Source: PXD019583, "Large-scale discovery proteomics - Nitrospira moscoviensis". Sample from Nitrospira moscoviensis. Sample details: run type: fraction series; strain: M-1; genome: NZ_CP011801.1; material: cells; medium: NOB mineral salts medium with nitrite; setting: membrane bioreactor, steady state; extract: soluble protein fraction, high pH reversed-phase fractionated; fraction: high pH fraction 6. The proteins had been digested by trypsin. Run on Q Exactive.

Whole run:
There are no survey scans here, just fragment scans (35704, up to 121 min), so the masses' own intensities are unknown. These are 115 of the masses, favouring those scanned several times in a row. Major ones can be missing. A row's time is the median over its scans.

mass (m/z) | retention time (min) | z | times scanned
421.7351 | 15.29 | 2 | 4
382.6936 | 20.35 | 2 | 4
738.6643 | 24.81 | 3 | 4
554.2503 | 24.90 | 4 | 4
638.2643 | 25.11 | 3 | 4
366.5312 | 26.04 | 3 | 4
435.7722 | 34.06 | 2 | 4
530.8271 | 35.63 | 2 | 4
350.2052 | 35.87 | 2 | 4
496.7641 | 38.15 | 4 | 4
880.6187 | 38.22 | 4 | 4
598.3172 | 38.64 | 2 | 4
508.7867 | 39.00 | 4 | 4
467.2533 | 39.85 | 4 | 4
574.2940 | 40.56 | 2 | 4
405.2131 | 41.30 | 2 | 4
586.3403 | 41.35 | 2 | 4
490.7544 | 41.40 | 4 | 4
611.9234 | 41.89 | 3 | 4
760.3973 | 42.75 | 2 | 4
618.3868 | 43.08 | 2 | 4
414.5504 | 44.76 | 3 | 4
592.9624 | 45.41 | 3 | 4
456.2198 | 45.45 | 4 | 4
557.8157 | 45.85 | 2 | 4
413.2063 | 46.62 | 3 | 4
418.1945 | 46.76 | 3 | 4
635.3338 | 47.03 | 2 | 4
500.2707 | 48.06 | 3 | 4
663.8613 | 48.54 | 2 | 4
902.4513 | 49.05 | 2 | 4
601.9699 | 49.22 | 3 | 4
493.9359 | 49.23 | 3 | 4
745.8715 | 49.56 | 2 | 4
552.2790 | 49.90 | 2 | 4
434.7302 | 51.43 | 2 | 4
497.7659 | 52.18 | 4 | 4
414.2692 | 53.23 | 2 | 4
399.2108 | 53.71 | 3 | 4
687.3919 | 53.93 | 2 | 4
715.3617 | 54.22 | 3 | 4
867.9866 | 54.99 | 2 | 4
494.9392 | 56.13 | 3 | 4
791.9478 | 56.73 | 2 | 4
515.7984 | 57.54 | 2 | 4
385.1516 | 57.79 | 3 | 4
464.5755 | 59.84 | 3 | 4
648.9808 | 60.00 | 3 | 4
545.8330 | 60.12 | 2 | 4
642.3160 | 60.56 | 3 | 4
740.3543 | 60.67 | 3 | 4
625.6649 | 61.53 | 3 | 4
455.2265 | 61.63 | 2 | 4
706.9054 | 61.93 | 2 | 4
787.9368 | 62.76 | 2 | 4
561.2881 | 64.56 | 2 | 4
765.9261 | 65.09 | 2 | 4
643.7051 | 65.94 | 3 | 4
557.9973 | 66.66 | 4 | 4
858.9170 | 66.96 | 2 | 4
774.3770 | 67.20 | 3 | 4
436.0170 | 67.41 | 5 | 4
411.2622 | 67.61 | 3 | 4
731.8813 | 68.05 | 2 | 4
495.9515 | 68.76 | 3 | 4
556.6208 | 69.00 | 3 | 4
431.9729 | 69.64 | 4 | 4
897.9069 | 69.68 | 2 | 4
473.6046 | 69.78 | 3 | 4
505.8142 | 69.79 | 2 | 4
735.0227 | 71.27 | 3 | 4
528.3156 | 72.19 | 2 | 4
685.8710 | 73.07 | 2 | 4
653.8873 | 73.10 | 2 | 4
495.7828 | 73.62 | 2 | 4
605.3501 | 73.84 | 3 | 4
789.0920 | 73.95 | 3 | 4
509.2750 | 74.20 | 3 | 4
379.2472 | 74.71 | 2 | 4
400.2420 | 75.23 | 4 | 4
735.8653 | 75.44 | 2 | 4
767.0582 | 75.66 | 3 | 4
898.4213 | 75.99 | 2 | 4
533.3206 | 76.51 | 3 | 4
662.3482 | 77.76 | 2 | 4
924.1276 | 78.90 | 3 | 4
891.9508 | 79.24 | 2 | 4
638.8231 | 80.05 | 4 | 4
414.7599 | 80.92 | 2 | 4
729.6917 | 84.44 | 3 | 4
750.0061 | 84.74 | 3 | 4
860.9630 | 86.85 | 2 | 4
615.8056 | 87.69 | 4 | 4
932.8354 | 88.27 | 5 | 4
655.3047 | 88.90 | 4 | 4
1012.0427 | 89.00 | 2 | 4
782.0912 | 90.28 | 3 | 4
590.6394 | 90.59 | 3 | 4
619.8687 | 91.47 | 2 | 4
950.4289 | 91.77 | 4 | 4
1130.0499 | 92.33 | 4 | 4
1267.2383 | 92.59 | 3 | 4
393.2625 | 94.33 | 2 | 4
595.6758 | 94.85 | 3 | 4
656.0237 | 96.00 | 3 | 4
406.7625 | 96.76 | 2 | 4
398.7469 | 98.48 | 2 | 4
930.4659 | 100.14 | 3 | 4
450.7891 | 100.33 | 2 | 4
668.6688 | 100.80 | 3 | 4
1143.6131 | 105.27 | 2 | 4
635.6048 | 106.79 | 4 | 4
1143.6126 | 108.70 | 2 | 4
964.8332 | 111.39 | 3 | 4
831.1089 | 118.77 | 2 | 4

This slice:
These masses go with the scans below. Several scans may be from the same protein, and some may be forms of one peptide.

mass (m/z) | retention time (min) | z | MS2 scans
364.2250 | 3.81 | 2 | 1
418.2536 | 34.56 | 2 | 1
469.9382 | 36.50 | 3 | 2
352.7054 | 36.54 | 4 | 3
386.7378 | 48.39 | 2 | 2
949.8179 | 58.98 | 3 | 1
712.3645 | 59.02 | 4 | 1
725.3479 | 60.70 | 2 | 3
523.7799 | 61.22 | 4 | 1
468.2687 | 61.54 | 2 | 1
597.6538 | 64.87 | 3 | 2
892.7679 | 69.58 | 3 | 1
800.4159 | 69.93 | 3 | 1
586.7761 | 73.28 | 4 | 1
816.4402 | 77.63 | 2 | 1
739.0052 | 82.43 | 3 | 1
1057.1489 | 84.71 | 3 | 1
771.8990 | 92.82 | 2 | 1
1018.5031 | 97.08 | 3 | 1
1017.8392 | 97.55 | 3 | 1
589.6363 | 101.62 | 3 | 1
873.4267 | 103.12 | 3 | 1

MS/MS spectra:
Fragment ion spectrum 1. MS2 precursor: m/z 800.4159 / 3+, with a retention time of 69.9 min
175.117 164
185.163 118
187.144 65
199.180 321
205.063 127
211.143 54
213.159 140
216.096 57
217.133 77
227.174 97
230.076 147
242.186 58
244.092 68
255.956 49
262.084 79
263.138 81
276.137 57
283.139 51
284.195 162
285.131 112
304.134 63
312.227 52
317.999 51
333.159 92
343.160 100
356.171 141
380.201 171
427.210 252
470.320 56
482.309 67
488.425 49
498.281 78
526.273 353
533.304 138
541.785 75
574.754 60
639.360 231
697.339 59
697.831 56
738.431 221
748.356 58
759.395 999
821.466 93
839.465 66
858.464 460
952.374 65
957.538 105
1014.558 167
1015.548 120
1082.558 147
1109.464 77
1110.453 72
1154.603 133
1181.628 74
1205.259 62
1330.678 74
Fragment ions: 175.117: y(1) | 185.163: internal VI-CO | 205.063: internal GM(ox) | 213.159: internal VI | 216.096: internal TN | 244.092: internal NE | 262.084: internal GM(ox)G | 284.195: internal AVI | 304.134: internal VGM(ox) | 312.227: internal VIV | 343.160: internal NEV | 356.171: b(3) | 380.201: y(7)²⁺ | 427.210: b(4) | 498.281: a(5) | 526.273: b(5) | 533.304: y(5) | 541.785: b(10)²⁺ | 639.360: b(6) | 738.431: b(7) | 759.395: y(7) | 821.466: b(8)-H2O | 839.465: b(8) | 858.464: y(8) | 957.538: y(9) | 1014.558: y(10) | 1082.558: b(10) | 1181.628: b(11)
Possible sequences:
  AFHAVIVTNEVGM(ox)GVVPETSLGR | very high
From: Adenosylcobinamide kinase (cobP, A0A0K2GAN4)

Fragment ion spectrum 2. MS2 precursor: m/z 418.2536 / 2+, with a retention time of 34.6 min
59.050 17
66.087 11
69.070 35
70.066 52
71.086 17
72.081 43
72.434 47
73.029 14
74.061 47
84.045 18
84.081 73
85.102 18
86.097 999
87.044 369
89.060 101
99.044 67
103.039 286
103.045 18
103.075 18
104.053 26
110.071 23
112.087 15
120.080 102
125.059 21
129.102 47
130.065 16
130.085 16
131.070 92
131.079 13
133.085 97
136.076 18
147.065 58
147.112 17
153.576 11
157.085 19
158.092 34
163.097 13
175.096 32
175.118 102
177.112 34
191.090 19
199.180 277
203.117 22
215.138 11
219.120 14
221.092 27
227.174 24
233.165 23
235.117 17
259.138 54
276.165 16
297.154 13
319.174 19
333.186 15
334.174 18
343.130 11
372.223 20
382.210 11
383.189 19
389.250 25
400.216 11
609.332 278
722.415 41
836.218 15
Fragment ions: 74.061: T immonium | 86.097: L/I immonium | 112.087: R-NH3 immonium | 136.076: Y immonium | 158.092: y(1)-NH3 | 175.118: y(1) | 199.180: a(2) | 215.138: internal IT | 221.092: internal GY | 227.174: b(2) | 259.138: y(2)-NH3 | 276.165: y(2) | 334.174: internal IGY | 372.223: y(3)-NH3 | 389.250: y(3) | 609.332: y(5) | 722.415: y(6)
Possible sequences:
  IIGYITR | very high
From: GTP pyrophosphokinase (relA, A0A0K2GGB9)

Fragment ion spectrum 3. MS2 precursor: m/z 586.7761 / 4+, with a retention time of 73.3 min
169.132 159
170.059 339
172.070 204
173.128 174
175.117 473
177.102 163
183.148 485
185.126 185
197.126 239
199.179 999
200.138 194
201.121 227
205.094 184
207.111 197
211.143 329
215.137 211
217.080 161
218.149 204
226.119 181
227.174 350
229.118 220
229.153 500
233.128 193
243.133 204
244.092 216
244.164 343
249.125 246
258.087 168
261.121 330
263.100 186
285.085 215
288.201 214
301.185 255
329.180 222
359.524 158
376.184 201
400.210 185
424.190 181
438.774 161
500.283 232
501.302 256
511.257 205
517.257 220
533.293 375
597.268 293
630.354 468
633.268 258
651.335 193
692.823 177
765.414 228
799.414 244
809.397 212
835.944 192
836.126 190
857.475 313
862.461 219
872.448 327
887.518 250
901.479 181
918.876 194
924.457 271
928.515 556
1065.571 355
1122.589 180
Fragment ions: 400.210: b(7)²⁺ | 511.257: y(8)²⁺ | 517.257: b(9)²⁺ | 597.268: b(10)²⁺ | 651.335: y(5) | 799.414: b(7) | 924.457: y(7)
Possible sequences:
  KLHESFGFSC(cam)QPC(cam)LFDLEK selected as M+2 | low
From: Uncharacterized protein (NITMOv2_3622, A0A0K2GGQ1), if the peptide is right

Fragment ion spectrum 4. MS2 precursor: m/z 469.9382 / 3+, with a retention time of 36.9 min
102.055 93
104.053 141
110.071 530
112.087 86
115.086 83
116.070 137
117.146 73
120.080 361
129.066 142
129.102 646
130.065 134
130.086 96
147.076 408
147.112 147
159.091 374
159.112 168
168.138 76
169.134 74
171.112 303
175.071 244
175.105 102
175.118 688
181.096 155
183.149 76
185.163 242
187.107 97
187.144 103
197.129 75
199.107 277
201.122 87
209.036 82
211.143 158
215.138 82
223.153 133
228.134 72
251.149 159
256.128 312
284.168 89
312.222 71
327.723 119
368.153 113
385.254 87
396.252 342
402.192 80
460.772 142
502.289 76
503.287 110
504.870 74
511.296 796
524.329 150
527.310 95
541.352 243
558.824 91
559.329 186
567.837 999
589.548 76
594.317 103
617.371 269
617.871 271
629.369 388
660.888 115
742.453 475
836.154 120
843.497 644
Fragment ions: 102.055: E immonium | 110.071: H immonium | 112.087: R-NH3 immonium | 147.076: a(2) | 159.112: internal SV-CO | 175.071: b(2) | 175.118: y(1) | 183.149: internal LP-CO | 187.107: internal SV | 187.144: internal LT-CO | 197.129: internal LT-H2O | 211.143: internal LP | 215.138: internal LT | 223.153: internal HL-CO | 251.149: internal HL | 256.128: b(3)-H2O | 327.723: y(5)²⁺ | 368.153: internal TEH | 396.252: y(6)²⁺ | 460.772: y(7)²⁺ | 502.289: y(8)-H2O²⁺ | 511.296: y(8)²⁺ | 524.329: y(4)-NH3 | 541.352: y(4) | 559.329: y(9)-NH3²⁺ | 567.837: y(9)²⁺ | 617.371: y(10)²⁺ | 617.871: y(10)²⁺ M+1 | 660.888: y(11)²⁺
Possible sequences:
  SSVLTEHLPIRR | very high
From: Vitamin B12-dependent ribonucleotide reductase (nrdJ, A0A0K2GCN6)

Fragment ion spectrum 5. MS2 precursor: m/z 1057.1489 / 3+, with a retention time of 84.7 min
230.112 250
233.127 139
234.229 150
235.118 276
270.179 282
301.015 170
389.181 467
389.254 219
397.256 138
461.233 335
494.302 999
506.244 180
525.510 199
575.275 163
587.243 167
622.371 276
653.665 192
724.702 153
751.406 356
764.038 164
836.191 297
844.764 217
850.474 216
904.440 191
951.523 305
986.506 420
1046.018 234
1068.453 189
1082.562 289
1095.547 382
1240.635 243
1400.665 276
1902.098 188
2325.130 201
Fragment ions: 230.112: internal TQ | 235.118: internal PH | 270.179: b(3) | 397.256: y(3) | 494.302: y(4) | 622.371: y(6) | 751.406: y(7) | 850.474: y(8) | 904.440: b(8) | 951.523: y(9) | 1082.562: y(10) | 1240.635: y(12) | 1400.665: y(13)
Possible sequences:
  VLGFTQEEVAAANDYC(cam)C(cam)GTMTVEGAPHLK selected as M+1 | high
From: Vitamin B12-dependent ribonucleotide reductase (nrdJ, A0A0K2GCN6)

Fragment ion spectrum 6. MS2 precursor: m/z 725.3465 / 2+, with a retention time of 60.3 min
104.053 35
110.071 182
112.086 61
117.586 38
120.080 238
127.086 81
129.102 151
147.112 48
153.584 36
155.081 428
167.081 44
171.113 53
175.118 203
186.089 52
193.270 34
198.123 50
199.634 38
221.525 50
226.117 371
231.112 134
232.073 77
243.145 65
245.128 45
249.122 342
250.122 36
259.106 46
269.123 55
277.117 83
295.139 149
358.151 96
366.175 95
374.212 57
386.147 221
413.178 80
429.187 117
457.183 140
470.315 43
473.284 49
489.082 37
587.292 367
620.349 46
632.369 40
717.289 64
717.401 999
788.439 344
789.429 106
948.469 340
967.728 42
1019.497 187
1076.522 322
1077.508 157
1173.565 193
Fragment ions: 112.086: R-NH3 immonium | 120.080: F immonium | 127.086: internal PG-CO | 155.081: internal PG | 175.118: y(1) | 226.117: internal PGA | 232.073: internal AC(cam) | 245.128: internal FP | 249.122: a(2) | 259.106: b(2)-H2O | 277.117: b(2) | 374.212: y(3) | 386.147: internal PGAC(cam) | 413.178: b(4)-H2O | 457.183: internal PGAC(cam)A | 473.284: y(4) | 587.292: y(11)²⁺ | 620.349: y(5) | 717.401: y(6) | 788.439: y(7) | 948.469: y(8) | 1019.497: y(9) | 1076.522: y(10) | 1173.565: y(11)
Possible sequences:
  EFPGAC(cam)APFVQAR | very high
From: Uncharacterized protein (NITMOv2_1981, A0A0K2GBS0)

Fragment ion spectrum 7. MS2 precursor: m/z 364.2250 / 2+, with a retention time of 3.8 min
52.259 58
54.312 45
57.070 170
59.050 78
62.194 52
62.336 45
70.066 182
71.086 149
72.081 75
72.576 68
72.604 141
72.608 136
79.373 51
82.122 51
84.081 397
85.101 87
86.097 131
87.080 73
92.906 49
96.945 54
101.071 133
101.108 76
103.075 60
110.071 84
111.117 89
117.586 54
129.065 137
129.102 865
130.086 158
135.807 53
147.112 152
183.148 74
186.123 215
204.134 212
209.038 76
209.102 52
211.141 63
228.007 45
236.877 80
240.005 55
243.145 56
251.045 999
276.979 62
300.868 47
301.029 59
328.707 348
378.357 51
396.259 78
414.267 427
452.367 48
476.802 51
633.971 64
Fragment ions: no assignments
Possible sequences: unknown

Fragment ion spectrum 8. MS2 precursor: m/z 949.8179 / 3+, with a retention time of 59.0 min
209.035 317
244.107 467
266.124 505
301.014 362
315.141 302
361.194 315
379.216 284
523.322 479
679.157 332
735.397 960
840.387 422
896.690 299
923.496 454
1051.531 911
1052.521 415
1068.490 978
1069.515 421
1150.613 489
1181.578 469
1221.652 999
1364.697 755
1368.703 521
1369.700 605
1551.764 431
Fragment ions: 266.124: b(2) | 361.194: b(3)-H2O | 379.216: b(3) | 840.387: b(8) | 923.496: y(7) | 1068.490: b(10) | 1181.578: b(11) | 1551.764: y(13)
Possible sequences:
  HQLTSGDTVEILTSPNQTPHKDWLK selected as M+2 | moderate
  HQLTSGDTVEILTSPN(deam)QTPHKDWLK selected as M+1 | very low
The 1 Da shift has two readings: isotope or deamidation.
From: GTP pyrophosphokinase (relA, A0A0K2GGB9)

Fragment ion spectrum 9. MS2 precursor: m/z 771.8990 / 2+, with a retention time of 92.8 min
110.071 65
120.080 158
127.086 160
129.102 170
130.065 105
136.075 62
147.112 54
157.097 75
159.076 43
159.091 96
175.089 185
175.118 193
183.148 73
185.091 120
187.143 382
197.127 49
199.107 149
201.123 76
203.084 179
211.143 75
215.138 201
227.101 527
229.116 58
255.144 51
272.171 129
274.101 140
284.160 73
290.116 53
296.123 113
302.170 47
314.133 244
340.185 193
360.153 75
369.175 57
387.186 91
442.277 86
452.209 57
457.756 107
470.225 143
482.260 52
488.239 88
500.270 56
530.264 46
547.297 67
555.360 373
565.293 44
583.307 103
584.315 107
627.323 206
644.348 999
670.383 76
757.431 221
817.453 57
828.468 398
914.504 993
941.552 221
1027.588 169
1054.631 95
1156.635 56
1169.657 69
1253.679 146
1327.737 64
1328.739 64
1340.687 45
Fragment ions: 120.080: F immonium | 175.089: a(2) | 175.118: y(1) | 203.084: b(2) | 255.144: y(2)-NH3 | 272.171: y(2) | 290.116: b(3) | 296.123: internal SPE-H2O | 314.133: internal SPE | 340.185: internal PEL | 360.153: internal PFD | 442.277: y(4) | 457.756: y(8)²⁺ | 555.360: y(5) | 670.383: y(6) | 817.453: y(7) | 914.504: y(8) | 1027.588: y(9) | 1156.635: y(10) | 1253.679: y(11)
Possible sequences:
  AMSPELPFDIGLPR | very high
From: Uncharacterized protein (NITMOv2_1981, A0A0K2GBS0)
Further peaks fit a co-eluting peptide: TLSADLLALPPFQR, 2+, precursor 771.43. Ions: 215.138: b(2) | 302.170: b(3) | 547.297: y(4) | 644.348: y(5) | 757.431: y(6) | 828.468: y(7) | 941.552: y(8) | 1054.631: y(9) | 1169.657: y(10) | 1327.737: y(12)

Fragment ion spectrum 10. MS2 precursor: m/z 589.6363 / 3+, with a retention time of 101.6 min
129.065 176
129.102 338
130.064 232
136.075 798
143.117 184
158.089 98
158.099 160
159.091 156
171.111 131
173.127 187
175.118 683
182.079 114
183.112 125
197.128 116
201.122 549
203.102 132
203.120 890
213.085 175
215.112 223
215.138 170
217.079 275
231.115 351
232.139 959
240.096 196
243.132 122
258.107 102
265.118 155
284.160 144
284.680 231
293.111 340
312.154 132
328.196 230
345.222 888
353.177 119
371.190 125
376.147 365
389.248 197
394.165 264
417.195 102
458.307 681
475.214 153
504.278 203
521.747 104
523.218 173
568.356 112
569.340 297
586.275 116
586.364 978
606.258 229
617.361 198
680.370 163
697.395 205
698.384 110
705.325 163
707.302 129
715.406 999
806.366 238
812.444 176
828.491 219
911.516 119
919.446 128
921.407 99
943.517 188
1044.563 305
Fragment ions: 136.075: Y immonium | 143.117: internal LG-CO | 158.089: y(1)-NH3 | 171.111: internal LG | 173.127: internal TV-CO | 175.118: y(1) | 183.112: internal TV-H2O | 201.122: internal TV | 203.120: a(2) | 215.112: y(2)-NH3 | 215.138: internal IE-CO | 217.079: internal TD | 231.115: b(2) | 232.139: y(2) | 240.096: internal EQ-H2O | 243.132: internal IE | 258.107: internal EQ | 265.118: internal YE-CO | 293.111: internal YE | 328.196: y(3)-NH3 | 345.222: y(3) | 353.177: internal IEQ-H2O | 371.190: internal IEQ | 417.195: internal TVTD | 458.307: y(4) | 523.218: b(4) | 569.340: y(5)-NH3 | 586.364: y(5) | 606.258: b(5)-H2O | 697.395: y(6)-H2O | 698.384: y(6)-NH3 | 705.325: b(6)-H2O | 715.406: y(6) | 806.366: b(7)-H2O | 828.491: y(7) | 943.517: y(8) | 1044.563: y(9)
Possible sequences:
  MVYETVTDIEQLLGR | very high
From: GTP pyrophosphokinase (relA, A0A0K2GGB9)

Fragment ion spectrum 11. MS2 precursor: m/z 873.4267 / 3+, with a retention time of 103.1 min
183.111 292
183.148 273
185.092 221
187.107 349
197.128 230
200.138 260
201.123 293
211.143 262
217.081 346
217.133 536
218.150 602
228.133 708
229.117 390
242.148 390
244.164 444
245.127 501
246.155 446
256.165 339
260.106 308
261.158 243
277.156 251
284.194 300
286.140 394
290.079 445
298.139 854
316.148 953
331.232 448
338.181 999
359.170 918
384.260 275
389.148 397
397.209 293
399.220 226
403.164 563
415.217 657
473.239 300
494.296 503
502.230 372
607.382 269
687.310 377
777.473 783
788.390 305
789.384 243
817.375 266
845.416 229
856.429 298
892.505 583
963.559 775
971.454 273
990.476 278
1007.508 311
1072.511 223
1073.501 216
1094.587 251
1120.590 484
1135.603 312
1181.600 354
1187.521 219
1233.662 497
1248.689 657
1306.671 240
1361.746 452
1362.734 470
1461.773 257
Fragment ions: 187.107: b(2) | 200.138: y(2)-H2O | 201.123: y(2)-NH3 | 218.150: y(2) | 284.194: internal GLL | 286.140: internal DGL | 298.139: b(3)-H2O | 316.148: b(3) | 331.232: y(3) | 359.170: internal PFN | 389.148: internal VC(cam)E | 397.209: b(4)-H2O | 399.220: internal DGLL | 403.164: internal C(cam)EL | 415.217: b(4) | 494.296: y(4) | 502.230: internal VC(cam)EL | 607.382: y(5) | 777.473: y(7) | 892.505: y(8) | 963.559: y(9) | 1094.587: y(10)
Possible sequences:
  VSEVVC(cam)ELPFNYSMADGLLYIAK | very high
From: Uncharacterized protein (NITMOv2_3622, A0A0K2GGQ1)

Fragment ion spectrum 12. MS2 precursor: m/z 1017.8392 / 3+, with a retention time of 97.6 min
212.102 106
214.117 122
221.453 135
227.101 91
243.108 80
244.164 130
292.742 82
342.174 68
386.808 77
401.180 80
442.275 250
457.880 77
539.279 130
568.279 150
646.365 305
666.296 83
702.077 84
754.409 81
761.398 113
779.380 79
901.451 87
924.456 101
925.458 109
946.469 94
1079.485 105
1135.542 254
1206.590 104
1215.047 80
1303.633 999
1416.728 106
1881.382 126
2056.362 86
Fragment ions: 212.102: internal PN | 214.117: internal VN | 243.108: internal NQ | 342.174: internal VNQ | 442.275: y(4) | 539.279: b(5)-NH3 | 568.279: y(10)²⁺ | 646.365: y(6) | 761.398: y(7) | 924.456: y(8) | 925.458: y(8) M+1 | 946.469: b(8)-NH3 | 1135.542: y(10) | 1206.590: y(11) | 1303.633: y(12) | 1416.728: y(13)
Possible sequences:
  ITVNQPFYSENVNQLPAPNYDGFPLGR selected as M+1 | high
From: Uncharacterized protein (NITMOv2_3622, A0A0K2GGQ1)

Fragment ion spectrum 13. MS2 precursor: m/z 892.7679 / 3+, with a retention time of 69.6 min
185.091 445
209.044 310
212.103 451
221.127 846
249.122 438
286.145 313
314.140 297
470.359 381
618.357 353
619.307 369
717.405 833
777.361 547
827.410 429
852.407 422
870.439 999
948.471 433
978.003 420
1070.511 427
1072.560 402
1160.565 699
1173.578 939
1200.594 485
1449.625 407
Fragment ions: 221.127: a(2) | 249.122: b(2) | 717.405: y(6) | 948.471: y(8) | 978.003: y(18)-H2O²⁺ | 1173.578: y(11)
Possible sequences:
  TFEPNNPAVQKEFPGAC(cam)APFVQAR selected as M+1 | low
From: Uncharacterized protein (NITMOv2_1981, A0A0K2GBS0), if the peptide is right

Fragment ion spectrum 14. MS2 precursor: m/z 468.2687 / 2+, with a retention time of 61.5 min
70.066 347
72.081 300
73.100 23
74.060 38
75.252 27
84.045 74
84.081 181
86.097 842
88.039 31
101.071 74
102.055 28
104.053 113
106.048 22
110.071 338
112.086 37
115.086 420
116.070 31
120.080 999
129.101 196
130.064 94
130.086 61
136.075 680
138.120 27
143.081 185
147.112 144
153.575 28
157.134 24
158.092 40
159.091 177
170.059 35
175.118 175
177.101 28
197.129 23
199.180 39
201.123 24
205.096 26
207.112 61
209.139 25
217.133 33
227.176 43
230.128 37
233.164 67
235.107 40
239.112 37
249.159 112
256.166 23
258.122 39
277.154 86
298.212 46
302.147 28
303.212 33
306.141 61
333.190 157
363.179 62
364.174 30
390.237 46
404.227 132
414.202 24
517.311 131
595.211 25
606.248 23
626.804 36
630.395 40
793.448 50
Fragment ions: 84.081: K-NH3 immonium | 86.097: L/I immonium | 115.086: a(2) | 129.101: y(1)-H2O | 130.086: y(1)-NH3 | 136.075: Y immonium | 143.081: b(2) | 147.112: y(1) | 159.091: W immonium | 199.180: internal LL-CO | 207.112: internal AY-CO | 227.176: internal LL | 230.128: internal AW-CO | 235.107: internal AY | 249.159: internal YL-CO | 258.122: internal AW | 277.154: internal YL | 298.212: internal LLA | 306.141: b(3) | 333.190: y(2) | 390.237: internal YLL | 404.227: y(3) | 517.311: y(4) | 630.395: y(5)
Possible sequences:
  AAYLLAWK | very high
From: Vitamin B12-dependent ribonucleotide reductase (nrdJ, A0A0K2GCN6)

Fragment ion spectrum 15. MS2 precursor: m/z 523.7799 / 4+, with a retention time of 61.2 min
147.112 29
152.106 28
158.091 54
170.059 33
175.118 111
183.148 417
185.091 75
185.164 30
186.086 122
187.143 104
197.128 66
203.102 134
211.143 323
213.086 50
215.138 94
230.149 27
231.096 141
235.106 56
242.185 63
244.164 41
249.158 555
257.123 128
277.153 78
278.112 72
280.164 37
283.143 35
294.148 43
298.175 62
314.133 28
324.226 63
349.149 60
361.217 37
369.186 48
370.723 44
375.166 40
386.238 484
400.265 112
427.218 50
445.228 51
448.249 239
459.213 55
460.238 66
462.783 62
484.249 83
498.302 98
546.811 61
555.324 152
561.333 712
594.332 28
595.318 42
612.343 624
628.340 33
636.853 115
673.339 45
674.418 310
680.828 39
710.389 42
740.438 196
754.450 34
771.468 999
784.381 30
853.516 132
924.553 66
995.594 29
Fragment ions: 147.112: y(1) | 187.143: a(2) | 197.128: b(2)-H2O | 215.138: b(2) | 244.164: y(2) | 257.123: internal NAA | 298.175: b(3)-H2O | 349.149: internal YNA | 369.186: internal PDR | 370.723: y(6)²⁺ | 400.265: y(3) | 427.218: b(4)-H2O | 445.228: b(4) | 462.783: y(8)²⁺ | 498.302: y(9)²⁺ | 546.811: y(10)-NH3²⁺ | 555.324: y(10)²⁺ | 594.332: y(5)-H2O | 595.318: y(5)-NH3 | 612.343: y(5) | 628.340: y(11)-NH3²⁺ | 636.853: y(11)²⁺ | 673.339: b(6) | 710.389: y(12)²⁺ | 740.438: y(6) | 853.516: y(7) | 924.553: y(8) | 995.594: y(9)
Possible sequences:
  LTTELDFYNAALKPDRPK | very high
From: Uncharacterized protein (NITMOv2_1981, A0A0K2GBS0)

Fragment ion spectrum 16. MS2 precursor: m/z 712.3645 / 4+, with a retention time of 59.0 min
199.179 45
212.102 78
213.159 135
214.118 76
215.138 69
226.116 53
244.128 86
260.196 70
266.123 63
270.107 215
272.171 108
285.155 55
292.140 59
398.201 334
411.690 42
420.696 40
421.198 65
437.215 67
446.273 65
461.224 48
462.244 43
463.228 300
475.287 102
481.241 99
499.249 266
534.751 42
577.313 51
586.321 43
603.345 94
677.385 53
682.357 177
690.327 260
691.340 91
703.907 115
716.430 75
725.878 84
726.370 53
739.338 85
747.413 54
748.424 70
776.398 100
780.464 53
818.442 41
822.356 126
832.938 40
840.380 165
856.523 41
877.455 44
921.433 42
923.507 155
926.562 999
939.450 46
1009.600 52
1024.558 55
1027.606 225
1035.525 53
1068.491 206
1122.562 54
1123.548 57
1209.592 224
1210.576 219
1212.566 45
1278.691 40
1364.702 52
Fragment ions: 260.196: y(2) | 266.123: b(2) | 411.690: b(8)-H2O²⁺ | 420.696: b(8)²⁺ | 421.198: b(8)²⁺ M+1 | 446.273: y(3) | 461.224: b(9)-H2O²⁺ | 462.244: b(4)-H2O | 463.228: b(4)-NH3 | 534.751: b(10)²⁺ | 682.357: y(11)²⁺ | 725.878: y(12)²⁺ | 739.338: b(7) | 776.398: y(13)²⁺ | 832.938: y(14)²⁺ | 840.380: b(8) | 921.433: b(9)-H2O | 923.507: y(7) | 939.450: b(9) | 1024.558: y(8) | 1068.491: b(10)
Possible sequences:
  HQLTSGDTVEILTSPNQTPHKDWLK selected as M+1 | very high
From: GTP pyrophosphokinase (relA, A0A0K2GGB9)

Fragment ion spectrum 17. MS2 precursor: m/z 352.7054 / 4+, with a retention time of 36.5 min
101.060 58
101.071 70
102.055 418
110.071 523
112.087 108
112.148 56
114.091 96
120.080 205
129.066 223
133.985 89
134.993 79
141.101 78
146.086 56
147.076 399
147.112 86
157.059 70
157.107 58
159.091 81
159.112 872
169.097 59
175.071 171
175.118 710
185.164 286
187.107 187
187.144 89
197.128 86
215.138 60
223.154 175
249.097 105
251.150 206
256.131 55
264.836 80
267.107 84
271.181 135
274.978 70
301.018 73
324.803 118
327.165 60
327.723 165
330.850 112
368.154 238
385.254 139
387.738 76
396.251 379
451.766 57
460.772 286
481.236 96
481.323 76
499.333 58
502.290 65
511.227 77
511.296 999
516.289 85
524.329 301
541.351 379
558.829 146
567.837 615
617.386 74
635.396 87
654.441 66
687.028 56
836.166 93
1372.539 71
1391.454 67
Same neutral mass as scan 4, at another charge and at about the same time. The peaks in common include that scan's b(2), y(1), y(4), y(5)²⁺, y(6)²⁺, y(7)²⁺, y(8)²⁺ and y(9)²⁺.
Fragment ions: 102.055: E immonium | 110.071: H immonium | 112.087: R-NH3 immonium | 147.076: a(2) | 157.059: b(2)-H2O | 157.107: y(1)-H2O | 159.112: internal SV-CO | 169.097: internal SV-H2O | 175.071: b(2) | 175.118: y(1) | 187.107: internal SV | 187.144: internal LT-CO | 197.128: internal LT-H2O | 215.138: internal LT | 223.154: internal HL-CO | 249.097: internal EH-H2O | 251.150: internal HL | 256.131: b(3)-H2O | 267.107: internal EH | 271.181: y(4)²⁺ | 327.723: y(5)²⁺ | 368.154: internal TEH | 387.738: y(6)-NH3²⁺ | 396.251: y(6)²⁺ | 451.766: y(7)-H2O²⁺ | 460.772: y(7)²⁺ | 481.236: internal LTEH | 502.290: y(8)-H2O²⁺ | 511.296: y(8)²⁺ | 524.329: y(4)-NH3 | 541.351: y(4) | 558.829: y(9)-H2O²⁺ | 567.837: y(9)²⁺ | 654.441: y(5)
Possible sequences:
  SSVLTEHLPIRR | very high
From: Vitamin B12-dependent ribonucleotide reductase (nrdJ, A0A0K2GCN6)

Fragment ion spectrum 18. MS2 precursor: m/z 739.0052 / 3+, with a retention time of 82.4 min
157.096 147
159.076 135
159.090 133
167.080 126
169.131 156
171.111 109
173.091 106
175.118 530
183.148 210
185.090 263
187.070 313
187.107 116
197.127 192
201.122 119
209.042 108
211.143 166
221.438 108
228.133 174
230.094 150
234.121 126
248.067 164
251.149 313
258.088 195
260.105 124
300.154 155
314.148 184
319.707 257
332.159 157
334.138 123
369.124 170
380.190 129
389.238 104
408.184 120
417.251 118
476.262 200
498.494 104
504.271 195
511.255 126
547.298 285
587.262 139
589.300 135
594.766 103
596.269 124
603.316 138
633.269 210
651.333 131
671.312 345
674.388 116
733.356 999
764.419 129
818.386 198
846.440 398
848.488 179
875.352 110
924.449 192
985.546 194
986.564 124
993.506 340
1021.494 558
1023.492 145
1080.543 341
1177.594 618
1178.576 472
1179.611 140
Fragment ions: 251.149: b(2) | 380.190: b(3) | 389.238: y(3) | 504.271: y(4) | 511.255: y(8)²⁺ | 651.333: y(5) | 671.312: b(6) | 764.419: y(6) | 818.386: b(7) | 924.449: y(7) | 1021.494: y(8)
Possible sequences:
  LHESFGFSC(cam)QPC(cam)LFDLEK selected as M+1 | very high
From: Uncharacterized protein (NITMOv2_3622, A0A0K2GGQ1)

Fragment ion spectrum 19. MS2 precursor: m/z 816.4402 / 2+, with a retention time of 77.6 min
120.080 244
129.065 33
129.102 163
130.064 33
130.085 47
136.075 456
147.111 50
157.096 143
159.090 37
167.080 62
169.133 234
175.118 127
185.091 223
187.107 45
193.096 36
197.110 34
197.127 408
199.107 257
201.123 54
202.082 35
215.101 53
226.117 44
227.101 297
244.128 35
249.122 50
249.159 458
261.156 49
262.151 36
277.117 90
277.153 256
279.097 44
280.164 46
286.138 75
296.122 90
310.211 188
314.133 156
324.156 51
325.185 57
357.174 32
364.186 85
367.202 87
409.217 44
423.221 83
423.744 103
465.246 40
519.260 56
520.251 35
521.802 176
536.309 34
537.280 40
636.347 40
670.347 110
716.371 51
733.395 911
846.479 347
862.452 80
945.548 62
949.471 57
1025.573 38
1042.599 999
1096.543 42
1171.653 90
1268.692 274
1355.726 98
Fragment ions: 120.080: F immonium | 136.075: Y immonium | 157.096: internal SP-CO | 167.080: internal SP-H2O | 169.133: internal PV-CO | 175.118: y(1) | 185.091: internal SP | 197.127: internal PV | 199.107: internal PE-CO | 201.123: internal LS | 227.101: internal PE | 249.159: a(2) | 262.151: y(2) | 277.153: b(2) | 296.122: internal SPE-H2O | 310.211: internal PVL | 314.133: internal SPE | 324.156: internal PEP | 325.185: internal PVQ | 364.186: b(3) | 409.217: y(3) | 423.221: internal PEPV | 423.744: y(7)²⁺ | 520.251: y(4)-NH3 | 521.802: y(9)²⁺ | 536.309: internal PEPVL | 537.280: y(4) | 636.347: y(5) | 716.371: y(6)-NH3 | 733.395: y(6) | 846.479: y(7) | 945.548: y(8) | 1025.573: y(9)-NH3 | 1042.599: y(9) | 1171.653: y(10) | 1268.692: y(11) | 1355.726: y(12)
Possible sequences:
  YLSPEPVLPVQFSR | very high
From: Uncharacterized protein (NITMOv2_3622, A0A0K2GGQ1)

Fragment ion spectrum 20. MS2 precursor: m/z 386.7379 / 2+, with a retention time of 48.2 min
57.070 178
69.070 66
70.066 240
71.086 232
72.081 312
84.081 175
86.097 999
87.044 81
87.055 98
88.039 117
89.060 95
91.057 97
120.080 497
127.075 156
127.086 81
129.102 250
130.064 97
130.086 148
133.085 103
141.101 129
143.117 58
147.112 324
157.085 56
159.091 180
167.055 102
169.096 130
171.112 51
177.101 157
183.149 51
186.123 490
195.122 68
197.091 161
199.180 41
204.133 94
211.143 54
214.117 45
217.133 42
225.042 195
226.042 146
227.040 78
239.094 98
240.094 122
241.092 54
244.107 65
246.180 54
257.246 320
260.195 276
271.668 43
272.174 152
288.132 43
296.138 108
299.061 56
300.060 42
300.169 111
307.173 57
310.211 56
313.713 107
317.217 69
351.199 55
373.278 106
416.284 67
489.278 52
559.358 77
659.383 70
Fragment ions: 72.081: V immonium | 84.081: K-NH3 immonium | 86.097: L/I immonium | 129.102: y(1)-H2O | 130.086: y(1)-NH3 | 143.117: a(2) | 147.112: y(1) | 159.091: W immonium | 171.112: b(2) | 246.180: y(2) | 489.278: y(4) | 659.383: y(6)
Possible sequences:
  IGIGWVK | high
From: GTP pyrophosphokinase (relA, A0A0K2GGB9)

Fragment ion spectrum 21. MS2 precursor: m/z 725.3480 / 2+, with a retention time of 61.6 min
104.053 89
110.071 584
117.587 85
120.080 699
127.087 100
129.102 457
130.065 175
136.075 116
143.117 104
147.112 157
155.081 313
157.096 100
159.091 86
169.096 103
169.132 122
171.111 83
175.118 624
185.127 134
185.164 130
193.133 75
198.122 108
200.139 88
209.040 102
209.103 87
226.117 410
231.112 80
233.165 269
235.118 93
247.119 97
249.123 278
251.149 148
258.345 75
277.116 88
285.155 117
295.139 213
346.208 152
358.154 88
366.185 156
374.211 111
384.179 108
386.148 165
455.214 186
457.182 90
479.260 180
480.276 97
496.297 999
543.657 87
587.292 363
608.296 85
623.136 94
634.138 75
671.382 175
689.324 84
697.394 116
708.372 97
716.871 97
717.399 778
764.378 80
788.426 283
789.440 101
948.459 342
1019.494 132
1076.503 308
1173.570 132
The same precursor as scan 6. Shared peaks include scan 6's y(1), y(3), y(6), y(7), y(8), y(9), y(11) and y(11)²⁺.
Fragment ions: 120.080: F immonium | 175.118: y(1) | 226.117: internal PGA | 249.123: a(2) | 277.116: b(2) | 374.211: y(3) | 386.148: internal PGAC(cam) | 457.182: internal PGAC(cam)A | 587.292: y(11)²⁺ | 717.399: y(6) | 788.426: y(7) | 948.459: y(8) | 1019.494: y(9) | 1076.503: b(10) | 1173.570: y(11)
Possible sequences:
  EFPGAC(cam)APFVQAR | very high
From: Uncharacterized protein (NITMOv2_1981, A0A0K2GBS0)

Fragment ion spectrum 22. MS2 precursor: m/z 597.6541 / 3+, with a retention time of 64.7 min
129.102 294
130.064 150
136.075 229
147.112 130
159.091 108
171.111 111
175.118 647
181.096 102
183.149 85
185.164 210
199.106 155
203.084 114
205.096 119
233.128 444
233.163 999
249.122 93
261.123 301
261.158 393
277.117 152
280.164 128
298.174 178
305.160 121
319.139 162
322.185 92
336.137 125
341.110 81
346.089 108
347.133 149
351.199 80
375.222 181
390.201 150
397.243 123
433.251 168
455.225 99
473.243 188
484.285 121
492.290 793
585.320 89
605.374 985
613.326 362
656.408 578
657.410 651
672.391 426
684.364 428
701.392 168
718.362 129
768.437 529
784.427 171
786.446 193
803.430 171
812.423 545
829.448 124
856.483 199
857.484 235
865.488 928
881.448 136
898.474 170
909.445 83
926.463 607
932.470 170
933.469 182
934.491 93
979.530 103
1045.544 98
Fragment ions: 136.075: Y immonium | 171.111: internal IG | 175.118: y(1) | 185.164: a(2) | 233.128: internal PY-CO | 261.123: internal PY | 305.160: y(2)-NH3 | 322.185: y(2) | 433.251: y(7)²⁺ | 455.225: b(8)-NH3²⁺ | 484.285: b(4) | 492.290: y(4) | 605.374: y(5) | 613.326: b(5) | 684.364: b(6) | 768.437: y(6) | 784.427: a(7) | 812.423: b(7) | 865.488: y(7) | 898.474: a(8) | 909.445: b(8)-NH3 | 926.463: b(8) | 979.530: y(8)
Possible sequences:
  VIRDEAQNPYIGLFR | very high
From: Uncharacterized protein (NITMOv2_3622, A0A0K2GGQ1)
Further peaks fit a co-eluting peptide: LFEMPTVVEK, 2+, precursor 596.82. Ions: 147.112: y(1) | 261.158: b(2) | 375.222: y(3) | 390.201: b(3) | 672.391: y(6) | 803.430: y(7) | 932.470: y(8)

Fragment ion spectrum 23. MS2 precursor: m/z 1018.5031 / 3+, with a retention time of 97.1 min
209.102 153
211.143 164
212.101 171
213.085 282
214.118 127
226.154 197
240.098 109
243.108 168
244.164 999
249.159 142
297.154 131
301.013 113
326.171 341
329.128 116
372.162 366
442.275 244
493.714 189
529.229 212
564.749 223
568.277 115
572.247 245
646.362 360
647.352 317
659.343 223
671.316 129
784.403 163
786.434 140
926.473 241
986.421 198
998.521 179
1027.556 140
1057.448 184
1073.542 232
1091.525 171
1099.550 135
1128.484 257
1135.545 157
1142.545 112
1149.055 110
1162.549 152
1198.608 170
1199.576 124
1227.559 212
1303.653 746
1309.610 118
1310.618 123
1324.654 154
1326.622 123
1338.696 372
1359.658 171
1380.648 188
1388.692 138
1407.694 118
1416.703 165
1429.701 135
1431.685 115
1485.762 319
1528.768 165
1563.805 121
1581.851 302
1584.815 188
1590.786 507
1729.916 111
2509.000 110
Fragment ions: 442.275: y(4) | 568.277: y(10)²⁺ | 646.362: y(6) | 1135.545: y(10) | 1162.549: b(10)-NH3 | 1199.576: y(21)²⁺ | 1303.653: y(12) | 1416.703: y(13)
Possible sequences:
  ITVNQPFYSENVNQLPAPNYDGFPLGR selected as M+3 | low
From: Uncharacterized protein (NITMOv2_3622, A0A0K2GGQ1), if the peptide is right

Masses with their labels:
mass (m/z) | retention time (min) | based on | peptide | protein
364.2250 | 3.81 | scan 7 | unknown | -
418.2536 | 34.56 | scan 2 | IIGYITR | relA
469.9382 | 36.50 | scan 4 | SSVLTEHLPIRR | nrdJ
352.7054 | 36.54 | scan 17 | SSVLTEHLPIRR | nrdJ
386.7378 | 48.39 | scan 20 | IGIGWVK | relA
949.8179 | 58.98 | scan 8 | HQLTSGDTVEILTSPNQTPHKDWLK selected as M+2 (uncertain) | relA
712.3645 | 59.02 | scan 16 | HQLTSGDTVEILTSPNQTPHKDWLK selected as M+1 | relA
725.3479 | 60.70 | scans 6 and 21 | EFPGAC(cam)APFVQAR | Uncharacterized protein (A0A0K2GBS0)
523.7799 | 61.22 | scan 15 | LTTELDFYNAALKPDRPK | Uncharacterized protein (A0A0K2GBS0)
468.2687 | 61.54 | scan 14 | AAYLLAWK | nrdJ
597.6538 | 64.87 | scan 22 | VIRDEAQNPYIGLFR | Uncharacterized protein (A0A0K2GGQ1)
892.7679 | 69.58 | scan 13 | TFEPNNPAVQKEFPGAC(cam)APFVQAR selected as M+1 (uncertain) | Uncharacterized protein (A0A0K2GBS0), if the peptide is right
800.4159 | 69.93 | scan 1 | AFHAVIVTNEVGM(ox)GVVPETSLGR | cobP
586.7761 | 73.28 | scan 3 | KLHESFGFSC(cam)QPC(cam)LFDLEK selected as M+2 (only a guess) | Uncharacterized protein (A0A0K2GGQ1), if the peptide is right
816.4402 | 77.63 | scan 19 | YLSPEPVLPVQFSR | Uncharacterized protein (A0A0K2GGQ1)
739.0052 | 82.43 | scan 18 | LHESFGFSC(cam)QPC(cam)LFDLEK selected as M+1 | Uncharacterized protein (A0A0K2GGQ1)
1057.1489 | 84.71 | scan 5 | VLGFTQEEVAAANDYC(cam)C(cam)GTMTVEGAPHLK selected as M+1 | nrdJ
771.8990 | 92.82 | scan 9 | AMSPELPFDIGLPR | Uncharacterized protein (A0A0K2GBS0)
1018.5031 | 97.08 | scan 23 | ITVNQPFYSENVNQLPAPNYDGFPLGR selected as M+3 (uncertain) | Uncharacterized protein (A0A0K2GGQ1), if the peptide is right
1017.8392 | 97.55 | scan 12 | ITVNQPFYSENVNQLPAPNYDGFPLGR selected as M+1 | Uncharacterized protein (A0A0K2GGQ1)
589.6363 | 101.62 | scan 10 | MVYETVTDIEQLLGR | relA
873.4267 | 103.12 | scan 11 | VSEVVC(cam)ELPFNYSMADGLLYIAK | Uncharacterized protein (A0A0K2GGQ1)

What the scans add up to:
- Scans 2, 8, 10, 16 and 20: 4 peptides of GTP pyrophosphokinase (relA, A0A0K2GGB9). These scans cover residues 1-15, 178-184, 439-463 and 601-607 of its 726 residues.
- Scans 4, 5, 14 and 17: 3 peptides of Vitamin B12-dependent ribonucleotide reductase (nrdJ, A0A0K2GCN6). These scans cover residues 796-824, 882-889 and 1094-1105 of its 1176 residues.
- Scans 6, 9, 15 and 21: 3 peptides of Uncharacterized protein (NITMOv2_1981, A0A0K2GBS0). These scans cover residues 100-117, 182-194 and 277-290 of its 419 residues. Scan 13 may belong here too.
- Scans 11, 12, 18, 19 and 22: 5 peptides of Uncharacterized protein (NITMOv2_3622, A0A0K2GGQ1). These scans cover residues 163-177, 284-324, 488-505 and 557-579 of its 593 residues. Scans 3 and 23 may belong here too.